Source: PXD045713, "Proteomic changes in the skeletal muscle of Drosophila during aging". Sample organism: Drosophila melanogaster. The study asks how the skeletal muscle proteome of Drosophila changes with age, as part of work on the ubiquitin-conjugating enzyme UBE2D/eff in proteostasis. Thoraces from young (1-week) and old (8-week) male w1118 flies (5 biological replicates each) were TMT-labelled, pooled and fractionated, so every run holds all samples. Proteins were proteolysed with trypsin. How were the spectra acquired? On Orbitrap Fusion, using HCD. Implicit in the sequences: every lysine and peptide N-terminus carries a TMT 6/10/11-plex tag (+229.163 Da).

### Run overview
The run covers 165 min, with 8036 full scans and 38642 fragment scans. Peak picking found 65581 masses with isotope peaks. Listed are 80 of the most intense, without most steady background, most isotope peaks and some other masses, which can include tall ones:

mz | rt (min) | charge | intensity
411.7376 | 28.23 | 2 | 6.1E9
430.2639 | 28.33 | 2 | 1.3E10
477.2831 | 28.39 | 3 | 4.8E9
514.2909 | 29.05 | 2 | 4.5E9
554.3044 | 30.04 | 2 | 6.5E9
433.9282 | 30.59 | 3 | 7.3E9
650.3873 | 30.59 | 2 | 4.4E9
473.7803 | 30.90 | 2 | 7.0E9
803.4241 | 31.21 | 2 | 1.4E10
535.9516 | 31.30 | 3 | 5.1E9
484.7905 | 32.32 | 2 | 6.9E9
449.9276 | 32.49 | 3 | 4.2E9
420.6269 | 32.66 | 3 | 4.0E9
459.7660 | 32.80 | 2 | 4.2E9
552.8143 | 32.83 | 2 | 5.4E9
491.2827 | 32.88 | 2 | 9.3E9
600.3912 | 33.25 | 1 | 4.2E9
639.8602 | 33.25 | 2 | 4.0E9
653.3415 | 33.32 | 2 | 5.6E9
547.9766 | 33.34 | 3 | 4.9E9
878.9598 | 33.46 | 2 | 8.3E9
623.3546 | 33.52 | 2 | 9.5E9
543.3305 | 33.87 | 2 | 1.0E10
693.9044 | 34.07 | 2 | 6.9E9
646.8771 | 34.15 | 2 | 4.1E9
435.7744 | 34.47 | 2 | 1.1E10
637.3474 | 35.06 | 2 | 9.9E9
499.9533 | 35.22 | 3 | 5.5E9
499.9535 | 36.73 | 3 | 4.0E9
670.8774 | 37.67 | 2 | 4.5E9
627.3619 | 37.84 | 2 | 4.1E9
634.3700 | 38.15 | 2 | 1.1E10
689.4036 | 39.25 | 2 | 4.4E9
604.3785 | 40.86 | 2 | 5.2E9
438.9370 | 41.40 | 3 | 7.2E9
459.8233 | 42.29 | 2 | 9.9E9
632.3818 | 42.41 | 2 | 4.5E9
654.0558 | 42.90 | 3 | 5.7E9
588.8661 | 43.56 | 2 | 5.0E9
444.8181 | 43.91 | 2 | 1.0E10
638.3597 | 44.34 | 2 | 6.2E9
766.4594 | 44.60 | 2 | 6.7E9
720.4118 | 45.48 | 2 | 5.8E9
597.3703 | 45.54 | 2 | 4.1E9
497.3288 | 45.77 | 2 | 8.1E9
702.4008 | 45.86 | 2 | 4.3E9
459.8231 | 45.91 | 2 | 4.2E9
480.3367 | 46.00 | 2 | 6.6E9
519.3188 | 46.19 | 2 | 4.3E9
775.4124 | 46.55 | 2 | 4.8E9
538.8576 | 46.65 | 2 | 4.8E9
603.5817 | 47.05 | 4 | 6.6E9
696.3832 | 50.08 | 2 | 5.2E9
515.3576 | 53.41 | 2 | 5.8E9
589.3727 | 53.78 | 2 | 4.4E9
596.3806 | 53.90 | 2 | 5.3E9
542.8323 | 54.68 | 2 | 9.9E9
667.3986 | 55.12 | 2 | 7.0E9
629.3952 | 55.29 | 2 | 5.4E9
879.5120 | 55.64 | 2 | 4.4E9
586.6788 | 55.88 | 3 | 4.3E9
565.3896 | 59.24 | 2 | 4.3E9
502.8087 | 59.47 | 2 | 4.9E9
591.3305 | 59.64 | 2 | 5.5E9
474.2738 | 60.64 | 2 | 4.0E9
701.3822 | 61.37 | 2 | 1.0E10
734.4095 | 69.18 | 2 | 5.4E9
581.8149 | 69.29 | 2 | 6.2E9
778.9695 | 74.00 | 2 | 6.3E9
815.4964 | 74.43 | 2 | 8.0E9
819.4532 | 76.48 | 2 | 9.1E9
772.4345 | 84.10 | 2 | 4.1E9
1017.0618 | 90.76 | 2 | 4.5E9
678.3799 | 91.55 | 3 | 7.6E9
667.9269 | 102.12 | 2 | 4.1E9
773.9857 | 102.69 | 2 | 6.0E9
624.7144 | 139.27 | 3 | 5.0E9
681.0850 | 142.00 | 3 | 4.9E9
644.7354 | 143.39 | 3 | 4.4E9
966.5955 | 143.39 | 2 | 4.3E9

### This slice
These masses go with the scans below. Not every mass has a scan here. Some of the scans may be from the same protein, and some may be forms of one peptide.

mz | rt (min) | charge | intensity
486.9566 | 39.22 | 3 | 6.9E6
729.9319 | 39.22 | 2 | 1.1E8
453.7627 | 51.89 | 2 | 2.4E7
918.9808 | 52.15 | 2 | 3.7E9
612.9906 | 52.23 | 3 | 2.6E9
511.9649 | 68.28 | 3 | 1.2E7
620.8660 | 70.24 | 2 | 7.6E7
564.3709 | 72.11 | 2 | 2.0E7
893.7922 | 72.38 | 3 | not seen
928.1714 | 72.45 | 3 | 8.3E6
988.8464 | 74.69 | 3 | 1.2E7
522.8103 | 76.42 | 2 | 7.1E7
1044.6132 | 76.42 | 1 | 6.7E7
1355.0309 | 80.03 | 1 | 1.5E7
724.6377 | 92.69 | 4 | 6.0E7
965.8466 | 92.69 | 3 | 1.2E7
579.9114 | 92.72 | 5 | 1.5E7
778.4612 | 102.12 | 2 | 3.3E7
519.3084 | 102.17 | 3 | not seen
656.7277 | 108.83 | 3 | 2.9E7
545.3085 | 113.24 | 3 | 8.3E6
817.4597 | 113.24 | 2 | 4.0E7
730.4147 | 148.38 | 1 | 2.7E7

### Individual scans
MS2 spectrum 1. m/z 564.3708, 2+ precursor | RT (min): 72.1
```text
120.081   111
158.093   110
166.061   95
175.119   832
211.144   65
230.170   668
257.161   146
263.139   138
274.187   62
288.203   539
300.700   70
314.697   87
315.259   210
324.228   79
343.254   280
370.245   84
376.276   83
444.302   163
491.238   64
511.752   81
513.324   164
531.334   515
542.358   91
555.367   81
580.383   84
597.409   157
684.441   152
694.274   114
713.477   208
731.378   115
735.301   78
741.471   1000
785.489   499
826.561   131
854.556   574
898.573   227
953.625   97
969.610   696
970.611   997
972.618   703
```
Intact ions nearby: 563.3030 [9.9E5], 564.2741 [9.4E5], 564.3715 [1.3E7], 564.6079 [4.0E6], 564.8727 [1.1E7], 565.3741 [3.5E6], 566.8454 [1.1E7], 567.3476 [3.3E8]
Shortlist:
1. LTSPLLVR | high
From: Blistery, isoform A (by, Q9VHC3)
Peak annotations: 158.093 y1-17, 175.119 y1, 211.144 int(PL), 230.170 tag ion, 257.161 y2-17, 274.187 y2, 315.259 a1, 324.228 int(PLL), 343.254 b1, 370.245 y3-17, 444.302 b2, 513.324 b3-18, 531.334 b3, 555.367 parent-18^2+, 580.383 y5-17, 597.409 y5, 684.441 y6, 713.477 a5, 741.471 b5, 785.489 y7, 826.561 a6, 854.556 b6, 953.625 b7

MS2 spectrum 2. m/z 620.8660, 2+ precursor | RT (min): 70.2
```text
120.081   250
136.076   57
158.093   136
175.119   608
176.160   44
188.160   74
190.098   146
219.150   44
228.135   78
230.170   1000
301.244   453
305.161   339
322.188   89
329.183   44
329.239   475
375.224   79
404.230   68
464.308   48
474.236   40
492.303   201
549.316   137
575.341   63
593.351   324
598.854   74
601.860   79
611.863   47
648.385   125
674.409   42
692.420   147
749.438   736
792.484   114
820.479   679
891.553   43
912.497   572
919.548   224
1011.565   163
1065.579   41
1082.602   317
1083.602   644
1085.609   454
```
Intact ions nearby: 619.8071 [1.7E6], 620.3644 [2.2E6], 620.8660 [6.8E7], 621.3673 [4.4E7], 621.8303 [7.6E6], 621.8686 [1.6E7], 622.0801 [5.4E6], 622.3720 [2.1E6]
Shortlist:
1. VYTVGAVFR | high
From: Aspartate--tRNA ligase, cytoplasmic (AspRS, Q9XYM1)
Peak annotations: 120.081 immonium F, 136.076 immonium Y, 158.093 y1-17, 175.119 y1, 228.135 int(VGA), 230.170 tag ion, 301.244 a1, 305.161 y2-17, 322.188 y2, 329.183 int(TVGA), 329.239 b1, 375.224 y7^2+, 404.230 y3-17, 464.308 a2, 492.303 b2, 549.316 y5, 575.341 b3-18, 593.351 b3, 611.863 parent-18^2+, 648.385 y6, 674.409 b4-18, 692.420 b4, 749.438 b5, 792.484 a6, 820.479 b6, 891.553 a7, 912.497 y8, 919.548 b7

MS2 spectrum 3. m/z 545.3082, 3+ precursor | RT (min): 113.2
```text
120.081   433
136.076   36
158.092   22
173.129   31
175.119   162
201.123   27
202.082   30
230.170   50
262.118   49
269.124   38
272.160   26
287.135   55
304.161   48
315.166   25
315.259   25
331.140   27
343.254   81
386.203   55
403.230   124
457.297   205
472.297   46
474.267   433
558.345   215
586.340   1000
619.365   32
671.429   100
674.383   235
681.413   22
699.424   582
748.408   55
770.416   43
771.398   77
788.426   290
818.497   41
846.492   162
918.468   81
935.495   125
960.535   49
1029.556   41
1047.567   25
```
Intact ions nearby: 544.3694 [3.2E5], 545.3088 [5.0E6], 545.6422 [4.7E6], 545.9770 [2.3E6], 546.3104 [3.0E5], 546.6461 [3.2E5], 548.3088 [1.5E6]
Shortlist:
1. LNELFNSLAVER | high
From: Protein EFR3 homolog cmp44E (stmA, Q8IGJ0)
Peak annotations: 120.081 immonium F, 158.092 y1-17, 173.129 int(SL-28), 175.119 y1, 201.123 int(SL), 202.082 int(NS), 230.170 tag ion, 262.118 int(FN), 272.160 int(SLA), 287.135 y2-17, 304.161 y2, 315.166 int(NSL), 315.259 a1, 343.254 b1, 386.203 y3-17, 403.230 y3, 457.297 b2, 474.267 y4, 558.345 a3, 586.340 b3, 671.429 a4, 674.383 y6, 681.413 b4-18, 699.424 b4, 770.416 y7-18, 771.398 y7-17, 788.426 y7, 818.497 a5, 846.492 b5, 918.468 y8-17, 935.495 y8, 960.535 b6, 1029.556 b7-18, 1047.567 b7

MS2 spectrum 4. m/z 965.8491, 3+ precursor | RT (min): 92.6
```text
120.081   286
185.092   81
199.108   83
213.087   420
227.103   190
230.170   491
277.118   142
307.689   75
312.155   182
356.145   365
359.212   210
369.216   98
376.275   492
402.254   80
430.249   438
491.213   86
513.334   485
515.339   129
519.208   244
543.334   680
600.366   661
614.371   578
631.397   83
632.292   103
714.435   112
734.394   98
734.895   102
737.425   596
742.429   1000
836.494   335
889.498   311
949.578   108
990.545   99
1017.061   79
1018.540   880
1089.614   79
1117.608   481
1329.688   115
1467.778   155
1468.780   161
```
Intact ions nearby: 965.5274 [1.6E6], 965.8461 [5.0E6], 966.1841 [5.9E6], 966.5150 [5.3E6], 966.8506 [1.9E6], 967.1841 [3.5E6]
Shortlist:
1. EAIAQFEVPDVPEEYIVHSHK | high
From: GEO09167p1 (Nph, Q9VAC4)
Peak annotations: 120.081 immonium F, 185.092 int(PD-28), 199.108 int(PE-28), 213.087 int(PD), 227.103 int(PE), 230.170 tag ion, 277.118 int(FE), 312.155 int(VPD), 356.145 int(PEE), 359.212 b1, 369.216 y4^2+, 376.275 y1, 402.254 a2, 430.249 b2, 513.334 y2, 515.339 a3, 519.208 int(PEEY), 543.334 b3, 600.366 y3, 614.371 b4, 632.292 int(PEEYI), 714.435 a5, 734.394 y10^2+, 734.895 y10^2+ iso1, 737.425 y4, 742.429 b5, 836.494 y5, 889.498 b6, 949.578 y6, 990.545 a7, 1018.540 b7, 1089.614 a8, 1117.608 b8, 1329.688 b10, 1467.778 y10, 1468.780 y10 iso1

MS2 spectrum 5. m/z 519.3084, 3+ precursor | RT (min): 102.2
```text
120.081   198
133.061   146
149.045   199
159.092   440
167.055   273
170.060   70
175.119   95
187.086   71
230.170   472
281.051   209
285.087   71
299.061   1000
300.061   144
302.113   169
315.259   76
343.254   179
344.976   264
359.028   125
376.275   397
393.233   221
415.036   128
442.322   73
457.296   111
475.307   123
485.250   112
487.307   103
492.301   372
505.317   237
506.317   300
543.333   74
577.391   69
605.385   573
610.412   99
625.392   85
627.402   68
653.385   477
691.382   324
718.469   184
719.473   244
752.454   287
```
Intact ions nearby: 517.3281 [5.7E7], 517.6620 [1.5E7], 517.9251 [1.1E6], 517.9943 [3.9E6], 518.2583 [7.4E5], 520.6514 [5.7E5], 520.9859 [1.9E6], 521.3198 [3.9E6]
Shortlist:
1. LYFVLGEEK | high
From: CLIP-associating protein (chb, Q9NBD7)
Peak annotations: 120.081 immonium F, 230.170 tag ion, 315.259 a1, 343.254 b1, 376.275 y1, 487.307 y2-18, 505.317 y2, 506.317 b2, 625.392 a3, 653.385 b3, 691.382 y4, 752.454 b4

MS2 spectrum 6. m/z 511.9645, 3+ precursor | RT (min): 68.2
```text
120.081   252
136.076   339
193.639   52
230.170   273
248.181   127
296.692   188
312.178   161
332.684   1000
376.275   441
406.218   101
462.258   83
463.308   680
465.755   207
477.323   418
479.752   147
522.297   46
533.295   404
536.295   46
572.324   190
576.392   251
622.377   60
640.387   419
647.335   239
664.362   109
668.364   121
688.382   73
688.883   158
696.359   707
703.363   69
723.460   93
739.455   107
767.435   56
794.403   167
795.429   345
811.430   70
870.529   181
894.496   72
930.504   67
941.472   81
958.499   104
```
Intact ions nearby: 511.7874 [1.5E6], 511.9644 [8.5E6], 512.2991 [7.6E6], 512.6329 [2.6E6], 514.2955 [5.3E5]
Shortlist:
1. RYDFFISK | high
From: Protein EFR3 homolog cmp44E (stmA, Q8IGJ0)
Peak annotations: 120.081 immonium F, 136.076 immonium Y, 193.639 b1^2+, 230.170 tag ion, 332.684 b3^2+, 376.275 y1, 406.218 b4^2+, 463.308 y2, 479.752 b5^2+, 536.295 b6^2+, 576.392 y3, 647.335 b3-17, 664.362 b3, 723.460 y4, 794.403 b4-17, 811.430 b4, 870.529 y5, 930.504 a5, 941.472 b5-17, 958.499 b5

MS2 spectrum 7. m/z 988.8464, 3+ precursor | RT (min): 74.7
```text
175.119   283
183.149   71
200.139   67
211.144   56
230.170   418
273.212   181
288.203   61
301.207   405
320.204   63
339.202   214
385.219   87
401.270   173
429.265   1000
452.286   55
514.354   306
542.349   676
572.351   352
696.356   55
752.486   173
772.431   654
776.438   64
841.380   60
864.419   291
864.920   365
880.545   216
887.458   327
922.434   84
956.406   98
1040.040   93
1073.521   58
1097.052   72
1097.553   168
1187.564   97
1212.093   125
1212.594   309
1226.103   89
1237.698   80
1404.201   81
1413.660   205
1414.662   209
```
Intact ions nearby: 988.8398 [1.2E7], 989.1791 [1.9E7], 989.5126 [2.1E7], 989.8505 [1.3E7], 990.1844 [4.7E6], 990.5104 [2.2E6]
Shortlist:
1. AQLPLQIEDASRPENADDAEGLNIR | high
From: Aspartate--tRNA ligase, cytoplasmic (AspRS, Q9XYM1)
Peak annotations: 175.119 y1, 183.149 int(LP-28), 211.144 int(LP), 230.170 tag ion, 273.212 a1, 288.203 y2, 301.207 b1, 339.202 int(QLP), 385.219 y3-17, 401.270 a2, 429.265 b2, 452.286 int(QLPL), 514.354 a3, 542.349 b3, 572.351 y5, 696.356 int(PLQIED), 752.486 b5, 772.431 y7, 776.438 b12^2+, 864.419 y16^2+, 864.920 y16^2+ iso1, 880.545 b6, 887.458 y8, 1073.521 y10, 1097.052 b18^2+, 1097.553 b18^2+ iso1, 1187.564 y11, 1212.093 y22^2+, 1212.594 y22^2+ iso1, 1237.698 b9, 1413.660 y13, 1414.662 y13 iso1

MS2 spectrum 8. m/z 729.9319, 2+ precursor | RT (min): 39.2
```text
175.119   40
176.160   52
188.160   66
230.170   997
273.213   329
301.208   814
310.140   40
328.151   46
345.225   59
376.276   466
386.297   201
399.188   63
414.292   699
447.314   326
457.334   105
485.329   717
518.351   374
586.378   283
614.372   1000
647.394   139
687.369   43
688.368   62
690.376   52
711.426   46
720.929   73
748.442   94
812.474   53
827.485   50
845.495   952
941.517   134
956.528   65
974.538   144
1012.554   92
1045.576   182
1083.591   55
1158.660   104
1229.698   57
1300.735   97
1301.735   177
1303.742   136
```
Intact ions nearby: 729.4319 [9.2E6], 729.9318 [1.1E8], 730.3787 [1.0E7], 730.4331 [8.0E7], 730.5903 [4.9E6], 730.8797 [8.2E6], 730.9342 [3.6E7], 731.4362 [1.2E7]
Shortlist:
1. ALAEPTEAAK | high
From: Protein EFR3 homolog cmp44E (stmA, Q8IGJ0)
Peak annotations: 230.170 tag ion, 273.213 a1, 301.208 b1, 310.140 int(EPT-18), 328.151 int(EPT), 376.276 y1, 386.297 a2, 399.188 int(AEPT), 414.292 b2, 447.314 y2, 457.334 a3, 485.329 b3, 518.351 y3, 586.378 a4, 614.372 b4, 647.394 y4, 711.426 b5, 720.929 parent-18^2+, 748.442 y5, 812.474 b6, 827.485 y6-18, 845.495 y6, 941.517 b7, 956.528 y7-18, 974.538 y7, 1012.554 b8, 1045.576 y8, 1083.591 b9, 1158.660 y9

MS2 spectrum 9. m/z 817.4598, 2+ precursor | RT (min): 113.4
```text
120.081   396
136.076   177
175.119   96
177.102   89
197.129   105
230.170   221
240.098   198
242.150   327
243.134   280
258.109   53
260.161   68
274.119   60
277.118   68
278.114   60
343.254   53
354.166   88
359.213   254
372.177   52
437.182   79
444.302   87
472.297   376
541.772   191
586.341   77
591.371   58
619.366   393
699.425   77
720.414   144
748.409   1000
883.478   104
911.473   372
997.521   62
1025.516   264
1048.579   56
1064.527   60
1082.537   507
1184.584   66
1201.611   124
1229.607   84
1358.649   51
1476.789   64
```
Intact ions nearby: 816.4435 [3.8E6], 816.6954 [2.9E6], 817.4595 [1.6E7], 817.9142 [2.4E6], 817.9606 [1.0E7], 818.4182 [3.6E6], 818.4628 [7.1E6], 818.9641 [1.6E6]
The same neutral mass as scan 3, at another charge and at about the same time. Shared peaks include that scan's b1, b3, b4 and y1.
Shortlist:
1. LNELFNSLAVER | fairly high
From: Protein EFR3 homolog cmp44E (stmA, Q8IGJ0)
Peak annotations: 120.081 immonium F, 175.119 y1, 230.170 tag ion, 343.254 b1, 586.341 b3, 699.425 b4, 1048.579 y9

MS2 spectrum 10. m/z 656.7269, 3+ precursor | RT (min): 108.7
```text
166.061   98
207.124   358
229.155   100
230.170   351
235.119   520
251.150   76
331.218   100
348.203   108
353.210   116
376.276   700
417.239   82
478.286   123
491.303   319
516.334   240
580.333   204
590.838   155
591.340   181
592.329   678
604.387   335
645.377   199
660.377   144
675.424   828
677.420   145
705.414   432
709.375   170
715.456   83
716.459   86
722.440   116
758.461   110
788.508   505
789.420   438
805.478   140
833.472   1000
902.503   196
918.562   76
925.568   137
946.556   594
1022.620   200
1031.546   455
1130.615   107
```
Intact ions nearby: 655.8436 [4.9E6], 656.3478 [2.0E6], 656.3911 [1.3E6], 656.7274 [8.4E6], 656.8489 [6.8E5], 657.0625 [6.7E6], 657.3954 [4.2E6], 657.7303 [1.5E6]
Shortlist:
1. TFNLQLPHLAIDK | high
From: Protein EFR3 homolog cmp44E (stmA, Q8IGJ0)
Peak annotations: 207.124 int(PH-28), 230.170 tag ion, 235.119 int(PH), 251.150 int(HL), 331.218 b1, 348.203 int(LPH), 376.276 y1, 478.286 b2, 491.303 y2, 590.838 b8^2+, 591.340 b8^2+ iso1, 592.329 b3, 604.387 y3, 675.424 y4, 677.420 a4, 705.414 b4, 788.508 y5, 805.478 a5, 833.472 b5, 918.562 a6, 925.568 y6, 946.556 b6, 1022.620 y7

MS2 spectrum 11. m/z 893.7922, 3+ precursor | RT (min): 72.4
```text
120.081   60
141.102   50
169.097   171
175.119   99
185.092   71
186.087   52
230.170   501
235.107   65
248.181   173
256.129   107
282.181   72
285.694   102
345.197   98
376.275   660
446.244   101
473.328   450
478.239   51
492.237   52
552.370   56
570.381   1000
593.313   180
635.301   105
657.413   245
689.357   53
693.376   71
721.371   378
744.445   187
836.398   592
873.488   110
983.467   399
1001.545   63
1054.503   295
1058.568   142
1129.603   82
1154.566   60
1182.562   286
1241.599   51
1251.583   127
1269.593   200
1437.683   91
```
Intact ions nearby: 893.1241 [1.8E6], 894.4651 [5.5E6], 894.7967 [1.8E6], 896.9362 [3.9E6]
Shortlist:
1. DTFQDFAQSPAIAGGAESSPPK | high
From: MICOS complex subunit MIC13 homolog QIL1 (QIL1, Q9VVH3)
Peak annotations: 120.081 immonium F, 141.102 int(PA-28), 169.097 int(PA), 185.092 int(SP), 186.087 int(AGG), 230.170 tag ion, 256.129 int(SPA), 282.181 int(PAI), 285.694 y3^2+, 345.197 b1, 376.275 y1, 446.244 b2, 473.328 y2, 552.370 y3-18, 570.381 y3, 593.313 b3, 657.413 y4, 693.376 a4, 721.371 b4, 744.445 y5, 836.398 b5, 873.488 y6, 983.467 b6, 1001.545 y8, 1054.503 b7, 1058.568 y9, 1129.603 y10, 1154.566 a8, 1182.562 b8, 1241.599 a9, 1251.583 b9-18, 1269.593 b9, 1437.683 b11

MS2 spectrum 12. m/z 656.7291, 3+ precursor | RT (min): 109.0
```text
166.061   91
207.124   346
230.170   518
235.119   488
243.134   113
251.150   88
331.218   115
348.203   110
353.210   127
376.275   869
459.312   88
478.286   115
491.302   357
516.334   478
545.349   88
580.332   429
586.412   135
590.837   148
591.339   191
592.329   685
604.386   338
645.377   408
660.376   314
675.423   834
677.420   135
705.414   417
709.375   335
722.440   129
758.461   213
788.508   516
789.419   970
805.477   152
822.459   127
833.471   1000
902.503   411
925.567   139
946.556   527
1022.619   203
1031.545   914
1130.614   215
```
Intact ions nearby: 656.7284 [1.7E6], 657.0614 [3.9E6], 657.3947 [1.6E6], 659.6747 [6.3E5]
Same precursor as scan 10 and at about the same time. The peaks in common include scan 10's b8^2+, y1, y2, y3, y4, y5, y6 and y7.
Shortlist:
1. TFNLQLPHLAIDK | high
From: Protein EFR3 homolog cmp44E (stmA, Q8IGJ0)
Peak annotations: 207.124 int(PH-28), 230.170 tag ion, 235.119 int(PH), 251.150 int(HL), 331.218 b1, 348.203 int(LPH), 376.275 y1, 478.286 b2, 491.302 y2, 590.837 b8^2+, 591.339 b8^2+ iso1, 592.329 b3, 604.386 y3, 675.423 y4, 677.420 a4, 705.414 b4, 788.508 y5, 805.477 a5, 833.471 b5, 925.567 y6, 946.556 b6, 1022.619 y7

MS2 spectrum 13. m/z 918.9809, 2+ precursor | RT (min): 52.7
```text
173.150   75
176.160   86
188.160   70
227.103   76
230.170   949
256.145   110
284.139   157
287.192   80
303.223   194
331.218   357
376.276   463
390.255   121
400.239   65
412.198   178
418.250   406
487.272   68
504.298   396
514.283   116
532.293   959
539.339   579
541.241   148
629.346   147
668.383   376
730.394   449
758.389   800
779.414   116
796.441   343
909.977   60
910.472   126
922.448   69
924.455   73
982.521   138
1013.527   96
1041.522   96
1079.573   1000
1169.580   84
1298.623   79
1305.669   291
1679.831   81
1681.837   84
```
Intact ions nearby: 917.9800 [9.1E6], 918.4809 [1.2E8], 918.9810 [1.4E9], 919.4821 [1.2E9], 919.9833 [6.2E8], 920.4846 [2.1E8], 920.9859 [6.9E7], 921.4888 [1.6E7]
Shortlist:
1. TSNPEPWQEYK | high
From: GEO09626p1 (ND-MLRQ, Q8SYJ2)
Peak annotations: 227.103 int(PE), 230.170 tag ion, 256.145 int(PW-28), 284.139 int(PW), 303.223 a1, 331.218 b1, 376.276 y1, 390.255 a2, 400.239 b2-18, 412.198 int(PWQ), 418.250 b2, 504.298 a3, 514.283 b3-18, 532.293 b3, 539.339 y2, 541.241 int(EPWQ), 629.346 b4, 668.383 y3, 730.394 a5, 758.389 b5, 779.414 y4-17, 796.441 y4, 909.977 parent-18^2+, 910.472 parent-17^2+, 982.521 y5, 1013.527 a7, 1041.522 b7, 1079.573 y6, 1169.580 b8, 1298.623 b9, 1305.669 y8

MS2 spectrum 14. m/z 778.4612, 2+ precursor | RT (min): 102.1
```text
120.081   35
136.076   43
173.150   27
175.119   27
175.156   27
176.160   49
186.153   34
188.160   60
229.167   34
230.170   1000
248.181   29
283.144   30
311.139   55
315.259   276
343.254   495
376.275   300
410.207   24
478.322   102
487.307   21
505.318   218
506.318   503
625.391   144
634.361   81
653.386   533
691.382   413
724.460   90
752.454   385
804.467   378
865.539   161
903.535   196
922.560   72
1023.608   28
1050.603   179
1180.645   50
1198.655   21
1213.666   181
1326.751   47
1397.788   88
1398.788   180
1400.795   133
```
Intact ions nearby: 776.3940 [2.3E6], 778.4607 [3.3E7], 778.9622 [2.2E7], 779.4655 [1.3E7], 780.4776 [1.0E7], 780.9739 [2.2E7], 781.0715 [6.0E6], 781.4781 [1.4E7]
The same neutral mass as scan 5, in a different charge state and at about the same time. Recurring here: scan 5's b1, b2, b3, b4, y1, y2 and y4.
Shortlist:
1. LYFVLGEEK | high
From: CLIP-associating protein (chb, Q9NBD7)
Peak annotations: 120.081 immonium F, 136.076 immonium Y, 230.170 tag ion, 283.144 int(YF-28), 311.139 int(YF), 315.259 a1, 343.254 b1, 376.275 y1, 410.207 int(YFV), 478.322 a2, 487.307 y2-18, 505.318 y2, 506.318 b2, 625.391 a3, 634.361 y3, 653.386 b3, 691.382 y4, 724.460 a4, 752.454 b4, 804.467 y5, 865.539 b5, 903.535 y6, 922.560 b6, 1050.603 y7, 1180.645 b8, 1213.666 y8

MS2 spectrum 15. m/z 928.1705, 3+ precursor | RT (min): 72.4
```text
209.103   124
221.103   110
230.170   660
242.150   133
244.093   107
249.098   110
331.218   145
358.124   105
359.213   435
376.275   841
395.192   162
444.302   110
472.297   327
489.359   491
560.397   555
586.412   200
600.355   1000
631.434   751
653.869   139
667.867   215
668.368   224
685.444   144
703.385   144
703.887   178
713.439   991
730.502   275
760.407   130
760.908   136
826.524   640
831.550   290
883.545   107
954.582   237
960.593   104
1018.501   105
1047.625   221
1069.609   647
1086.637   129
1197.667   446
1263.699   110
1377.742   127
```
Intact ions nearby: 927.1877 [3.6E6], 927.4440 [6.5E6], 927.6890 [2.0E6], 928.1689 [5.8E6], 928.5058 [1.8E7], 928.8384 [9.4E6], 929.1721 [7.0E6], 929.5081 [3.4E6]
Shortlist:
1. EIQILQDQHANSESETVAALK | high
From: Golgin-245 (Golgin245, Q9W1R3)
Peak annotations: 209.103 int(HA), 230.170 tag ion, 242.150 int(IQ), 244.093 int(QD), 331.218 a1, 359.213 b1, 376.275 y1, 444.302 a2, 472.297 b2, 489.359 y2, 560.397 y3, 600.355 b3, 631.434 y4, 667.867 b9^2+, 668.368 b9^2+ iso1, 685.444 a4, 703.385 b10^2+, 703.887 b10^2+ iso1, 713.439 b4, 730.502 y5, 760.407 b11^2+, 760.908 b11^2+ iso1, 826.524 b5, 831.550 y6, 954.582 b6, 960.593 y7, 1018.501 b16-17^2+, 1047.625 y8, 1069.609 b7, 1197.667 b8, 1263.699 y10, 1377.742 y11

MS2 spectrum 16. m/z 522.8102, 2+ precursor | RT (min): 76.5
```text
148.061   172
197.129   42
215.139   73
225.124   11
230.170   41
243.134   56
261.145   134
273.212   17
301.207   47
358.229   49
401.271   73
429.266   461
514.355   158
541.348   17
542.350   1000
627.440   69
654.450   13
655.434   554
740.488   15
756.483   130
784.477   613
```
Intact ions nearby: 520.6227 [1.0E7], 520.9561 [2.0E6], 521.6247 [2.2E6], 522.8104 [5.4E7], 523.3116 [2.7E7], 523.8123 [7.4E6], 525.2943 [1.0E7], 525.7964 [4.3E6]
Shortlist:
1. AGAIIEIE | high
From: GM03767p (mRpL12, Q9VSR5)
Peak annotations: 148.061 y1, 230.170 tag ion, 243.134 y2-18, 261.145 y2, 273.212 a1, 301.207 b1, 358.229 b2, 401.271 a3, 429.266 b3, 514.355 a4, 542.350 b4, 627.440 a5, 655.434 b5, 756.483 a6, 784.477 b6

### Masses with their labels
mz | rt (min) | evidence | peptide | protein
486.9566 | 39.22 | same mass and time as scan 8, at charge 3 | ALAEPTEAAK | stmA
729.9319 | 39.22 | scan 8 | ALAEPTEAAK | stmA
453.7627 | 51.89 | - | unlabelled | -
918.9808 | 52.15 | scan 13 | TSNPEPWQEYK | ND-MLRQ
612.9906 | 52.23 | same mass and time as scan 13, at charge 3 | TSNPEPWQEYK | ND-MLRQ
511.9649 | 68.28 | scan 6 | RYDFFISK | stmA
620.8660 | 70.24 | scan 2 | VYTVGAVFR | AspRS
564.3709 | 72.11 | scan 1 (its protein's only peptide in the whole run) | LTSPLLVR | Blistery, isoform A (Q9VHC3) (rests on one peptide)
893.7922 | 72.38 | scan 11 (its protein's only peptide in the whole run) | DTFQDFAQSPAIAGGAESSPPK | QIL1 (rests on one peptide)
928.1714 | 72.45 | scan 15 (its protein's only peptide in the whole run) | EIQILQDQHANSESETVAALK | Golgin245 (rests on one peptide)
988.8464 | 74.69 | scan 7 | AQLPLQIEDASRPENADDAEGLNIR | AspRS
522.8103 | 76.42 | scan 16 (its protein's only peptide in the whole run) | AGAIIEIE | mRpL12 (rests on one peptide)
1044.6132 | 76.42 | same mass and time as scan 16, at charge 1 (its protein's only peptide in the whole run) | AGAIIEIE | mRpL12 (rests on one peptide)
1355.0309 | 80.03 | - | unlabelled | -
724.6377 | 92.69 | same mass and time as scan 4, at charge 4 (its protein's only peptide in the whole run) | EAIAQFEVPDVPEEYIVHSHK | Nph (rests on one peptide)
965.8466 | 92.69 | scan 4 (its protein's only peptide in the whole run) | EAIAQFEVPDVPEEYIVHSHK | Nph (rests on one peptide)
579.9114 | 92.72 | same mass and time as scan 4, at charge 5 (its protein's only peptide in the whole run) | EAIAQFEVPDVPEEYIVHSHK | Nph (rests on one peptide)
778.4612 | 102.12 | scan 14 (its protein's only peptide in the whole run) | LYFVLGEEK | chb (rests on one peptide)
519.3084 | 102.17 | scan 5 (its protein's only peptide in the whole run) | LYFVLGEEK | chb (rests on one peptide)
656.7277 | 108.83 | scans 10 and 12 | TFNLQLPHLAIDK | stmA
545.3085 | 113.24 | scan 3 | LNELFNSLAVER | stmA
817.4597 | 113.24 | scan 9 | LNELFNSLAVER | stmA
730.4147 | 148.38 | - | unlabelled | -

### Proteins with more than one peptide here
- Scans 2 and 7: 2 peptides of Aspartate--tRNA ligase, cytoplasmic (AspRS, Q9XYM1). These scans cover residues 179-203 and 295-303 of its 531 residues.
- Scans 3, 6, 8, 9, 10 and 12: 4 peptides of Protein EFR3 homolog cmp44E (stmA, Q8IGJ0). These scans cover residues 165-172, 647-659, 746-755 and 792-803 of its 834 residues.